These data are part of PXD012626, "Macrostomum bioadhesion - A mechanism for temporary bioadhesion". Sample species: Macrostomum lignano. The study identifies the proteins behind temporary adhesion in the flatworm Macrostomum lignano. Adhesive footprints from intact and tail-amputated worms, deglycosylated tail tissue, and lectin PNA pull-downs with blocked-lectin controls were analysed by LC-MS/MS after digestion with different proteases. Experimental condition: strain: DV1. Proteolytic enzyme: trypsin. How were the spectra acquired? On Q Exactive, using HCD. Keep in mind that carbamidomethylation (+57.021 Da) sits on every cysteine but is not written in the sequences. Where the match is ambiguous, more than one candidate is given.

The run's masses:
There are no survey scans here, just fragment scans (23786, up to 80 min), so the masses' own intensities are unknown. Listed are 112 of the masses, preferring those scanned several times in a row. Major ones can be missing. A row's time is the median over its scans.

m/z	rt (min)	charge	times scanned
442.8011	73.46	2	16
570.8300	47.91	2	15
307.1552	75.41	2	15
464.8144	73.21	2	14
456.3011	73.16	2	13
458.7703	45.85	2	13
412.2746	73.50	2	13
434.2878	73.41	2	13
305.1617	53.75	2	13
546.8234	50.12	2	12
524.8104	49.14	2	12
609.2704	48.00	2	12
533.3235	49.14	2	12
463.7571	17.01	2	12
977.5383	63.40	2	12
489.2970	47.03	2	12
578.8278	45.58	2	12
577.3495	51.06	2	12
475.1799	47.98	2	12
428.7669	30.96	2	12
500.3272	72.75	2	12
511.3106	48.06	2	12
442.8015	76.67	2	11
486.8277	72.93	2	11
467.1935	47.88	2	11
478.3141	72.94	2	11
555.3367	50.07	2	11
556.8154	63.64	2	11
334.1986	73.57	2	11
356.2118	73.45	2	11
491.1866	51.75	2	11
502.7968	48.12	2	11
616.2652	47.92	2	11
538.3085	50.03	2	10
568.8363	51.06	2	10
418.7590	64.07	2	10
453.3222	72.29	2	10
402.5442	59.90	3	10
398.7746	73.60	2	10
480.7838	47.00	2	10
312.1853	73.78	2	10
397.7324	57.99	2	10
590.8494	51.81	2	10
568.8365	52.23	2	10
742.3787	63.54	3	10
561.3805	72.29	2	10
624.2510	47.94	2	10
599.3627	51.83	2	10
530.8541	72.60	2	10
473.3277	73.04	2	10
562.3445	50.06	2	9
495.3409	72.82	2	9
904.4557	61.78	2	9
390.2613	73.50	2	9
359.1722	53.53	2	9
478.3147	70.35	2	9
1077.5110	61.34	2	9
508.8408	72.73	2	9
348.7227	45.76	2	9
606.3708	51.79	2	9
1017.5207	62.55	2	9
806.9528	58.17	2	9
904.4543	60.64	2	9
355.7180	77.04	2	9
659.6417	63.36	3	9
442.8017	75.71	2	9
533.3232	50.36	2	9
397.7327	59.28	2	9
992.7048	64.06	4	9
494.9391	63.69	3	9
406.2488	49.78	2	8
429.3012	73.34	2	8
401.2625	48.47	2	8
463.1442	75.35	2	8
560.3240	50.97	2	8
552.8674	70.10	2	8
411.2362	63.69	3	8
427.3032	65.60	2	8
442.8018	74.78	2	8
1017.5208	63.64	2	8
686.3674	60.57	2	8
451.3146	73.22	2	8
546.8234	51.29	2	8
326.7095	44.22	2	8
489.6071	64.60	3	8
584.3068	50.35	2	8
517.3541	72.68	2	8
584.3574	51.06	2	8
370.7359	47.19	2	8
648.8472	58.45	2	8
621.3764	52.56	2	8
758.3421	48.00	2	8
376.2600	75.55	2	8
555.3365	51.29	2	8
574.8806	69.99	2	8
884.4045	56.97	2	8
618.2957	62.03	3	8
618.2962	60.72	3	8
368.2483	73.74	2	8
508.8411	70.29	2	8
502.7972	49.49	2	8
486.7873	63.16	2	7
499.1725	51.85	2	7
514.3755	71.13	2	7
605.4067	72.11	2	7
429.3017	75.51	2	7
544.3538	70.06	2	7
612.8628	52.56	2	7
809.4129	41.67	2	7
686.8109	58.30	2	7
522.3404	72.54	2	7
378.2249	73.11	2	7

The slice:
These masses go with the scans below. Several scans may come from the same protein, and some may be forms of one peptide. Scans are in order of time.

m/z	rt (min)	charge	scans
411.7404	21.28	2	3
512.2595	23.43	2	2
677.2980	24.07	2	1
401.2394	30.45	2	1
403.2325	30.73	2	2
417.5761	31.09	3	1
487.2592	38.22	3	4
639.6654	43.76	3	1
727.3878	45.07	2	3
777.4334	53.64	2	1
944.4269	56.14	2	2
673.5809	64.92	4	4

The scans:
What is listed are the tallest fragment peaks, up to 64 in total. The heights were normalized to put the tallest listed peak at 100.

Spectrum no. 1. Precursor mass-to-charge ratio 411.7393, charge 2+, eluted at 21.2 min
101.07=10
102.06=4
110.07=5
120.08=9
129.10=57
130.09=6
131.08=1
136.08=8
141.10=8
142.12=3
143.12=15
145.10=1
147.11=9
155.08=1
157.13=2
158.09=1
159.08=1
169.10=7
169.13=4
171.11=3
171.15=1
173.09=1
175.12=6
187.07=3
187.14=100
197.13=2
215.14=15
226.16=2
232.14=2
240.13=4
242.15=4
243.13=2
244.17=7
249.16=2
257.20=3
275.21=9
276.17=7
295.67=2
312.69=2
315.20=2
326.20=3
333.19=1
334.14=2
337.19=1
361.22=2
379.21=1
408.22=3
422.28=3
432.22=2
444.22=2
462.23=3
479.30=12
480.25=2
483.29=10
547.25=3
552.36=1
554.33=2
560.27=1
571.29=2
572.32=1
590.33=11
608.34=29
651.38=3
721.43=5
Fragment matches: y1 +K 147.11 | y2 +K 275.21 | y3 +F 422.28 | y4 +G 479.30 | y5 +E 608.34 | y6 +L 721.43 | y6^2+ 361.22 | b2 +TL 215.14 | y1-H2O 129.10 | y1-NH3 130.09 | y2-H2O 257.20 | y5-H2O 590.33 | y5-H2O^2+ 295.67 | b2-H2O 197.13 | a2 187.14 | int. EG-CO 159.08 | int. EG 187.07 | int. LE 243.13 | int. FK 276.17 | int. GFK 333.19 | int. EGF 334.14 | int. EGFK 462.23 | immonium E 102.06 | immonium F 120.08
What it could be:
1. TLEGFKK, probability 0.99
From: Protein disulfide-isomerase (A0A1I8HRX2)

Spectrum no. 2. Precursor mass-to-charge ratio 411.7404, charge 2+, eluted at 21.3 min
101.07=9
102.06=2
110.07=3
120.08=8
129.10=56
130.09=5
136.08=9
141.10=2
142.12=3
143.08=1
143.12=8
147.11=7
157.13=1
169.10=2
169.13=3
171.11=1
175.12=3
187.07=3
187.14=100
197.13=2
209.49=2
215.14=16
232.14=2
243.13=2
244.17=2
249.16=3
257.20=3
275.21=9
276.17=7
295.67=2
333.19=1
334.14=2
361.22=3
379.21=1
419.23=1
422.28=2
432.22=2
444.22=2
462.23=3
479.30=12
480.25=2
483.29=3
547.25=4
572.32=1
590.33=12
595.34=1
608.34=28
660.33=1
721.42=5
Same precursor as scan 1 and at about the same time. The peaks in common include that scan's b2, y1, y2, y3, y4, y5, y6 and y6^2+.
Fragment matches: y1 +K 147.11 | y2 +K 275.21 | y3 +F 422.28 | y4 +G 479.30 | y5 +E 608.34 | y6 +L 721.42 | y6^2+ 361.22 | b2 +TL 215.14 | y1-H2O 129.10 | y1-NH3 130.09 | y2-H2O 257.20 | y5-H2O 590.33 | y5-H2O^2+ 295.67 | b2-H2O 197.13 | a2 187.14 | int. EG 187.07 | int. LE 243.13 | int. FK 276.17 | int. GFK 333.19 | int. EGF 334.14 | int. EGFK 462.23 | immonium E 102.06 | immonium F 120.08
What it could be:
1. TLEGFKK, probability 0.99
From: Protein disulfide-isomerase (A0A1I8HRX2)

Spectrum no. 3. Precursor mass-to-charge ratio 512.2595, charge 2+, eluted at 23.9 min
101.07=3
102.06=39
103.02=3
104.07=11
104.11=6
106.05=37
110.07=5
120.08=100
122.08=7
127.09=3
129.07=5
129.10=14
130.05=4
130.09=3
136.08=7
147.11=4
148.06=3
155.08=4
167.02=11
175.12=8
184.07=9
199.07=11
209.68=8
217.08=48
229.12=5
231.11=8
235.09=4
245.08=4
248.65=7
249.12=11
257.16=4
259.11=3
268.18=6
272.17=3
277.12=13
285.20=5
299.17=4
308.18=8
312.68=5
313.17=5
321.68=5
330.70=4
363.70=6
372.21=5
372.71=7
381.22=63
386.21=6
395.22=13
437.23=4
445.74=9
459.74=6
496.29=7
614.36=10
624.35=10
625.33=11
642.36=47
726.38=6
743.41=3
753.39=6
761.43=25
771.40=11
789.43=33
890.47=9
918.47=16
Fragment matches: none made
What it could be: unidentified

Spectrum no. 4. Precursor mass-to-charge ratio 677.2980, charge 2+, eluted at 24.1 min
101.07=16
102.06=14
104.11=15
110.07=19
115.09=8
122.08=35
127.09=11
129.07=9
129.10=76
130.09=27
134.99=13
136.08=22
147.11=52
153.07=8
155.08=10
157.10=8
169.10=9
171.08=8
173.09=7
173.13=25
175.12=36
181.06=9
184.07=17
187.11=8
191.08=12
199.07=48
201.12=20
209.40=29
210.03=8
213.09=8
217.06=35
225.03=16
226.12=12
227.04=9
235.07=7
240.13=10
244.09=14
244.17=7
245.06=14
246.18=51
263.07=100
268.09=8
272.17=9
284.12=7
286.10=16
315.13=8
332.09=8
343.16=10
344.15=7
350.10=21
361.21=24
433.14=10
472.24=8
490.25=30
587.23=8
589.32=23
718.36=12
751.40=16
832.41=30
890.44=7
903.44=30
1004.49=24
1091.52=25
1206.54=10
Fragment matches: y1 +K 147.11 | y2 +V 246.18 | y3 +D 361.21 | y4 +E 490.25 | y5 +V 589.32 | y6 +E 718.36 | y7 +N 832.41 | y8 +A 903.44 | y9 +T 1004.49 | y10 +S 1091.52 | y11 +D 1206.54 | b2 +M(+15.99)D 263.07 | b3 +S 350.10 | y1-H2O 129.10 | y1-NH3 130.09 | y4-H2O 472.24 | b2-CH4SO 199.07 | b2-H2O 245.06 | b3-CH4SO 286.10 | b3-H2O 332.09 | b4-H2O 433.14 | a2 235.07 | int. TA-H2O 155.08 | int. TA 173.09 | int. NE 244.09 | int. ANE 315.13 | int. NEV 343.16 | int. VED 344.15 | immonium E 102.06
What it could be:
1. M(+15.99)DSTANEVEDVK, probability 0.99
From: Protein disulfide-isomerase (A0A1I8HRX2)

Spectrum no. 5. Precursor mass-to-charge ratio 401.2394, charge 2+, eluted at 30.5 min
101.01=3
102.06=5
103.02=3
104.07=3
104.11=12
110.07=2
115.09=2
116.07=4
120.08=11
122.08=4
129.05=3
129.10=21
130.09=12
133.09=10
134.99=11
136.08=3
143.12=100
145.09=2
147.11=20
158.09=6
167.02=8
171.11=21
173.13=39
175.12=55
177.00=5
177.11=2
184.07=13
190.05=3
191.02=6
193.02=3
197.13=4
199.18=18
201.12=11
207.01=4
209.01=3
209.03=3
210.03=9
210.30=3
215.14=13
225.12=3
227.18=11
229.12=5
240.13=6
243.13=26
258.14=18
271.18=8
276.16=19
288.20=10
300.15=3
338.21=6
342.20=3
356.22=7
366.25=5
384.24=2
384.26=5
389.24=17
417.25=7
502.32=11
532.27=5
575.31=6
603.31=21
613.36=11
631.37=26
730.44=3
Fragment matches: y1 +K 147.11 | y2 +E 276.16 | y3 +L 389.24 | y4 +L 502.32 | y5 +E 631.37 | y6 +V 730.44 | b2 +AV 171.11 | b3 +E 300.15 | y1-H2O 129.10 | y1-NH3 130.09 | y2-H2O 258.14 | y5-H2O 613.36 | a2 143.12 | int. ELL-H2O 338.21 | int. VEL 342.20 | int. ELL 356.22 | immonium E 102.06
What it could be:
1. AVELLEK, probability 0.95
From: Protein lin-7 homolog (BOX15_Mlig001331g3, A0A267GC45)

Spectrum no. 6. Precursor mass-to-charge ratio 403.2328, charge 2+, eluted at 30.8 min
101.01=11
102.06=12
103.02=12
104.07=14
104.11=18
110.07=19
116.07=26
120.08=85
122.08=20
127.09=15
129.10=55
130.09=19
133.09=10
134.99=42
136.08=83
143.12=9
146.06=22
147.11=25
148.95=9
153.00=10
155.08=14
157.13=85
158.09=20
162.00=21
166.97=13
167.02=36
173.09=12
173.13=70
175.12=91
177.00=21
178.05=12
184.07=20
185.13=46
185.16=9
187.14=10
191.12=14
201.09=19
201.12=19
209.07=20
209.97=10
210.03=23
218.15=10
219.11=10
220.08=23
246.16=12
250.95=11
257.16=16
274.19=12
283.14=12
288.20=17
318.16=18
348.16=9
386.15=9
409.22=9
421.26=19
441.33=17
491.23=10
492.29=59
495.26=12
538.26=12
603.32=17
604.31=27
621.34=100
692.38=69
Fragment matches: y1 +R 175.12 | y2 +V 274.19 | y3 +F 421.26 | y4 +A 492.29 | y5 +E 621.34 | y6 +A 692.38 | b2 +LA 185.13 | y1-NH3 158.09 | y2-NH3 257.16 | y5-H2O 603.32 | y5-NH3 604.31 | a2 157.13 | int. AE-CO 173.09 | int. AF-CO 191.12 | int. AE 201.09 | int. AF 219.11 | int. EAF 348.16 | immonium E 102.06 | immonium F 120.08
What it could be:
1. LAEAFVR, probability 0.99
From: Glycerol-3-phosphate dehydrogenase [NAD(+)] (A0A1I8I8R0)

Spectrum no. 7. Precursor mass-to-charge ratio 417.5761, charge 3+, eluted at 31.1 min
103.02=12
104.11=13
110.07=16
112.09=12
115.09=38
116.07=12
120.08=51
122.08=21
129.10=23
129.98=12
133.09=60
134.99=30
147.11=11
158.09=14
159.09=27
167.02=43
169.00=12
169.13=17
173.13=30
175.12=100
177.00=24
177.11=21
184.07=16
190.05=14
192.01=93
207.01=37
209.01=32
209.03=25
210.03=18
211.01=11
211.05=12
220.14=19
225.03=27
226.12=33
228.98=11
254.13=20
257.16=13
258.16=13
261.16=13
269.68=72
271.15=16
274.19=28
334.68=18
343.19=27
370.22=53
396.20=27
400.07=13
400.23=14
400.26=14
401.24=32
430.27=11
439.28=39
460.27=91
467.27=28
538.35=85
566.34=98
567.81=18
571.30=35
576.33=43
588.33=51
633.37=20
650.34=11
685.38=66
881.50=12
Fragment matches: y1 +R 175.12 | y2 +V 274.19 | y3 +W 460.27 | y4 +Q 588.33 | y5 +P 685.38 | y5^2+ 343.19 | y7 +PV 881.50 | y9^2+ +NR 576.33 | b3 +VNR 370.22 | b4 +P 467.27 | b5 +V 566.34 | y1-NH3 158.09 | y2-NH3 257.16 | y4-NH3 571.30 | y5-NH3^2+ 334.68 | y9-NH3^2+ 567.81 | a4 439.28 | a5 538.35 | immonium R-NH3 112.09 | immonium W 159.09
What it could be:
1. VNRPVPQWVR, probability 0.99
From: Large ribosomal subunit protein eL39 (A0A1I8JPF9)

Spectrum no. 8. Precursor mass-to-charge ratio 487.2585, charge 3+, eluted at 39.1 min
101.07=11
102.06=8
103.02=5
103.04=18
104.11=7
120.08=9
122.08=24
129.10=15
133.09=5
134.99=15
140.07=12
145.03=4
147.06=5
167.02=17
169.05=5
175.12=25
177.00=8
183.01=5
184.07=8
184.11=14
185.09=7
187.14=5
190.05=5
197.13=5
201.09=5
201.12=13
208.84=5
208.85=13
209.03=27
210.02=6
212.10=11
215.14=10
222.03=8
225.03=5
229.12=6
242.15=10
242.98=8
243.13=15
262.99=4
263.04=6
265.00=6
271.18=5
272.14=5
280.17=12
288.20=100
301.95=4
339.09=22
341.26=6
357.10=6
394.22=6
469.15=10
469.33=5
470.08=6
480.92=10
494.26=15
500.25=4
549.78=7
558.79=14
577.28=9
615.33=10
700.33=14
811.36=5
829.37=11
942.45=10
Fragment matches: none made
What it could be: unknown

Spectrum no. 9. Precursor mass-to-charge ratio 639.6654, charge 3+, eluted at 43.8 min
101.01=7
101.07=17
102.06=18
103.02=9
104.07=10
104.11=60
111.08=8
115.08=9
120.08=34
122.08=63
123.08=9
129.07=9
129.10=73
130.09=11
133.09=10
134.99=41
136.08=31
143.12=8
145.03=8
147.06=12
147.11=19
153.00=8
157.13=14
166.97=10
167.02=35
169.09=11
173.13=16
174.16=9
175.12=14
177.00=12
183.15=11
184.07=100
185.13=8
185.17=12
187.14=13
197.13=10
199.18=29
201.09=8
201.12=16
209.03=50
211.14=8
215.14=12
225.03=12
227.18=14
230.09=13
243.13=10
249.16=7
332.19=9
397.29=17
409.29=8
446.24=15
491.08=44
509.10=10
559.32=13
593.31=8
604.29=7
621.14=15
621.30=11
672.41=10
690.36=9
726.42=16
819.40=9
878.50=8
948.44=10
Fragment matches: y1 +K 147.11 | y3 +GQ 332.19 | y4 +N 446.24 | y5 +L 559.32 | y6 +M 690.36 | y7 +E 819.40 | y8 +E 948.44 | b5^2+ 249.16 | b7 +TQ 726.42 | y1-H2O 129.10 | y1-NH3 130.09 | immonium Q 101.07 | immonium E 102.06
What it could be:
1. TGKPITQLEEEMLNGQK isolated at M+1, probability 0.90
From: Glycerol-3-phosphate dehydrogenase [NAD(+)] (A0A1I8I8R0)

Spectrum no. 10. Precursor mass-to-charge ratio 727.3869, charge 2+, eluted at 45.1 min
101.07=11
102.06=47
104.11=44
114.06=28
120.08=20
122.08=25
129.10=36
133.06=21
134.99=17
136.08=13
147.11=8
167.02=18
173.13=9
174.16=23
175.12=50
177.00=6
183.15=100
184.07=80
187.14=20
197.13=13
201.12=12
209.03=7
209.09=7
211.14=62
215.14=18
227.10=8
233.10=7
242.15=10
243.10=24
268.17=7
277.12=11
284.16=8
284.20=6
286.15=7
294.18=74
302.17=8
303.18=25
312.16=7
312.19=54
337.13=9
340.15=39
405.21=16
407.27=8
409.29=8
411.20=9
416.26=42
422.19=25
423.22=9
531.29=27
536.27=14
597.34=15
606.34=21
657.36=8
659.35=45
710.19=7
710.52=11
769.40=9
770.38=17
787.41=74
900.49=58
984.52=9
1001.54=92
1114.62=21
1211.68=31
Fragment matches: y1 +R 175.12 | y2 +Q 303.18 | y3 +I 416.26 | y4 +D 531.29 | y5 +Q 659.35 | y6 +Q 787.41 | y7 +L 900.49 | y8 +T 1001.54 | y9 +L 1114.62 | y10 +P 1211.68 | y10^2+ 606.34 | b1 +(+42.01)-A 114.06 | b2 +E 243.10 | b3 +P 340.15 | y2-NH3 286.15 | y6-H2O 769.40 | y6-NH3 770.38 | y8-NH3 984.52 | y10-H2O^2+ 597.34 | b5-H2O 536.27 | a3 312.16 | int. PL-CO 183.15 | int. LT-CO 187.14 | int. LT-H2O 197.13 | int. EP-H2O 209.09 | int. PL 211.14 | int. LT 215.14 | int. EP 227.10 | int. LQ 242.15 | int. PLT-H2O 294.18 | int. PLT 312.19 | immonium Q 101.07 | immonium E 102.06
What it could be:
1. (+42.01)-AEPLTLQQDIQR, probability 0.99
From: Protein lin-7 homolog (BOX15_Mlig001331g3, A0A267GC45)

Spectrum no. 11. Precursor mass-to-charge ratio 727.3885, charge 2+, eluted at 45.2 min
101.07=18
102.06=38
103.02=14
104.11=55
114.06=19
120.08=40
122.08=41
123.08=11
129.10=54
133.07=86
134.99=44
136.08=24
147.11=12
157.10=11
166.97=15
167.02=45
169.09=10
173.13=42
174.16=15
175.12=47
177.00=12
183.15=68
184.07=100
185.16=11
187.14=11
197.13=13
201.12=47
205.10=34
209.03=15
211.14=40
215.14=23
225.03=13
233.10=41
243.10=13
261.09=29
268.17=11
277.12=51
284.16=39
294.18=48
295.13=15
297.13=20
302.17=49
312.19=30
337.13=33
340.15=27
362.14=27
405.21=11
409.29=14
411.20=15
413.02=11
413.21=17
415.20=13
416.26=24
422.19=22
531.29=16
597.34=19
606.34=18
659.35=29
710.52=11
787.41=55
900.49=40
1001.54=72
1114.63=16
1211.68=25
Same precursor as scan 10 and at about the same time. The peaks in common include that scan's y4, y5, y6, y7, y8, y9, y10 and y10^2+.
Fragment matches: y1 +R 175.12 | y3 +IQ 416.26 | y4 +D 531.29 | y5 +Q 659.35 | y6 +Q 787.41 | y7 +L 900.49 | y8 +T 1001.54 | y9 +L 1114.63 | y10 +P 1211.68 | y10^2+ 606.34 | b1 +(+42.01)-A 114.06 | b2 +E 243.10 | b3 +P 340.15 | y10-H2O^2+ 597.34 | int. PLT-H2O 294.18 | int. PLT 312.19 | immonium Q 101.07 | immonium E 102.06
What it could be:
1. (+42.01)-AEPLTLQQDIQR, probability 0.99
From: Protein lin-7 homolog (BOX15_Mlig001331g3, A0A267GC45)

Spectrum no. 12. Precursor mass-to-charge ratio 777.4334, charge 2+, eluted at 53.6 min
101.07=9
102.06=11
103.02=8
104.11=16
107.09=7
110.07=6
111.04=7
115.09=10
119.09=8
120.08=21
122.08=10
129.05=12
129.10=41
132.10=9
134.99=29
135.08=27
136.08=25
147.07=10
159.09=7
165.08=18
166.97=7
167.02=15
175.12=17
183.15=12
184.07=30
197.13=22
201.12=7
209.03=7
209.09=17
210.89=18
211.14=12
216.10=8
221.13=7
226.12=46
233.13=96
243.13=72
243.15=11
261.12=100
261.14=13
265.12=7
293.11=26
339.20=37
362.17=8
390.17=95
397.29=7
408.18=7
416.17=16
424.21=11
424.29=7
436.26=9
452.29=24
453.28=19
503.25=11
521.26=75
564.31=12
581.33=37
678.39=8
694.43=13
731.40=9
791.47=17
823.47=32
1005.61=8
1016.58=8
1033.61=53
Fragment matches: y1 +L 132.10 | y2 +E 261.14 | y3 +Y 424.21 | y4 +P 521.26 | y6 +PL 731.40 | b2 +NK 243.15 | b6 694.43 | b7 +E 823.47 | b9 +PL 1033.61 | y2-H2O 243.13 | y4-H2O 503.25 | b2-NH3 226.12 | b5-NH3 564.31 | b6-NH3^2+ 339.20 | b9-NH3 1016.58 | a9 1005.61 | int. PYE 390.17 | int. PQLL 452.29 | int. PQLLE 581.33 | int. PQLLEP 678.39 | immonium Q 101.07 | immonium E 102.06 | immonium Y 136.08
What it could be:
1. NKPQLLEPLPYEL, probability 0.98
From: Uncharacterized protein (BOX15_Mlig003755g6, A0A267GBK5)

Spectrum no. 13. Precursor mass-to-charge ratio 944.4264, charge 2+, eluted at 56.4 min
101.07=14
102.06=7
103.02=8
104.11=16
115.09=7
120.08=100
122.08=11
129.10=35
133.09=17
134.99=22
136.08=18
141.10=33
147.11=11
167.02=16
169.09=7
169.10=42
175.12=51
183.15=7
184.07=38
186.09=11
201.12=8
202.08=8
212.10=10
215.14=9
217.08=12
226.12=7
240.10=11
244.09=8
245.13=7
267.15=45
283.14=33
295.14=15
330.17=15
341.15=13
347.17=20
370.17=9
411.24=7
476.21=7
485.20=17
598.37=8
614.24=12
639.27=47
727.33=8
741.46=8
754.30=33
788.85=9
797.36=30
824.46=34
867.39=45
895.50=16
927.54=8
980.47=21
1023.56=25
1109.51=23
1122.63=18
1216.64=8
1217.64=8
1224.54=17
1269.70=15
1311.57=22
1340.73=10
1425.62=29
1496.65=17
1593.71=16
Fragment matches: y1 +R 175.12 | y3 +GD 347.17 | y4 +E 476.21 | y5 +Y 639.27 | y6 +D 754.30 | y7 +I 867.39 | y8 +I 980.47 | y9 +E 1109.51 | y10 +D 1224.54 | y11 +S 1311.57 | y12 +N 1425.62 | y13 +A 1496.65 | y14 +P 1593.71 | y14^2+ 797.36 | b2 +FF 295.14 | y14-NH3^2+ 788.85 | a2 267.15 | int. PA-CO 141.10 | int. PA 169.10 | int. NS-H2O 184.07 | int. AN 186.09 | int. NS 202.08 | int. FP 245.13 | int. PAN 283.14 | int. PANS 370.17 | int. PANSD 485.20 | int. PANSDE 614.24 | immonium E 102.06 | immonium F 120.08 | immonium Y 136.08
What it could be:
1. FFPANSDEIIDYEGDR, probability 0.99
From: Protein disulfide-isomerase (A0A1I8HRX2)

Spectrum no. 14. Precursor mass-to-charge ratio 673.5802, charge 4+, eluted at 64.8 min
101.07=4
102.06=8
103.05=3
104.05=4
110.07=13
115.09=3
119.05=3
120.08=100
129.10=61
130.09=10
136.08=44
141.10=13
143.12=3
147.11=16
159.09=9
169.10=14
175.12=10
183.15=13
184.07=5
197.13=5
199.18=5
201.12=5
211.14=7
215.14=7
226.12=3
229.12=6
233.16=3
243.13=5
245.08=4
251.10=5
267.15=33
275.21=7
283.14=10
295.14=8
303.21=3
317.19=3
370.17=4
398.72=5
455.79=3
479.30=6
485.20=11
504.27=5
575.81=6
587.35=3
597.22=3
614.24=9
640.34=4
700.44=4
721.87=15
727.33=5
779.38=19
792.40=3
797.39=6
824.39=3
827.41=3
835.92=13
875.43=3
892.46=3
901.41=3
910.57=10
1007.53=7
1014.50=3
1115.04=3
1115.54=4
Relative to scan 2, this peptide measures about 1868.83 Da heavier. Shared peaks include that scan's y1, y2 and y4.
Fragment matches: y1 +K 147.11 | y2 +K 275.21 | y4 +GF 479.30 | y10^2+ 575.81 | y11^2+ +E 640.34 | y12^2+ +Y 721.87 | y13^2+ +D 779.38 | y14^2+ +I 835.92 | y15^2+ +I 892.46 | y17^2+ +DE 1014.50 | y19^2+ +NS 1115.04 | b2 +FF 295.14 | y1-H2O 129.10 | y1-NH3 130.09 | y14-NH3^2+ 827.41 | a2 267.15 | int. PA-CO 141.10 | int. PA 169.10 | int. TL-H2O 197.13 | int. ID-CO 201.12 | int. TL 215.14 | int. ID 229.12 | int. EI 243.13 | int. DE 245.08 | int. PAN 283.14 | int. PANS 370.17 | int. PANSD 485.20 | int. PANSDE 614.24 | immonium E 102.06 | immonium F 120.08 | immonium Y 136.08 | y19^2+ isotope 1115.54
What it could be:
1. FFPANSDEIIDYEGDRTLEGFKK, probability 0.99
From: Protein disulfide-isomerase (A0A1I8HRX2)

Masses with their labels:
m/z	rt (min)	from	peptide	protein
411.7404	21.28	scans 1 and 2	TLEGFKK	Protein disulfide-isomerase (A0A1I8HRX2)
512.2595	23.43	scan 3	unlabelled	-
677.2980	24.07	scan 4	M(+15.99)DSTANEVEDVK	Protein disulfide-isomerase (A0A1I8HRX2)
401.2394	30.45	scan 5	AVELLEK	Protein lin-7 homolog (A0A267GC45)
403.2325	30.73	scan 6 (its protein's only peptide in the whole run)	LAEAFVR	Glycerol-3-phosphate dehydrogenase [NAD(+)] (A0A1I8I8R0) (rests on one peptide)
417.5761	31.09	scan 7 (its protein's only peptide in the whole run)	VNRPVPQWVR	Large ribosomal subunit protein eL39 (A0A1I8JPF9) (rests on one peptide)
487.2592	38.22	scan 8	unlabelled	-
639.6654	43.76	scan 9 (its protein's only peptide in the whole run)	TGKPITQLEEEMLNGQK isolated at M+1	Glycerol-3-phosphate dehydrogenase [NAD(+)] (A0A1I8I8R0) (rests on one peptide)
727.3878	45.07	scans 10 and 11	(+42.01)-AEPLTLQQDIQR	Protein lin-7 homolog (A0A267GC45)
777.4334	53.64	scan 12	NKPQLLEPLPYEL	Uncharacterized protein (A0A267GBK5)
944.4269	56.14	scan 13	FFPANSDEIIDYEGDR	Protein disulfide-isomerase (A0A1I8HRX2)
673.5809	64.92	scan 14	FFPANSDEIIDYEGDRTLEGFKK	Protein disulfide-isomerase (A0A1I8HRX2)

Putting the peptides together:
- Scans 1, 2, 4, 13 and 14: 4 peptides of Protein disulfide-isomerase (A0A1I8HRX2). These scans cover residues 426-437 and 446-468 of its 493 residues.
- Scans 5, 10 and 11: 2 peptides of Protein lin-7 homolog (BOX15_Mlig001331g3, A0A267GC45). These scans cover residues 2-20 of its 195 residues.
- Scans 6 and 9: 2 peptides of Glycerol-3-phosphate dehydrogenase [NAD(+)] (A0A1I8I8R0). These scans cover residues 275-298 of its 351 residues.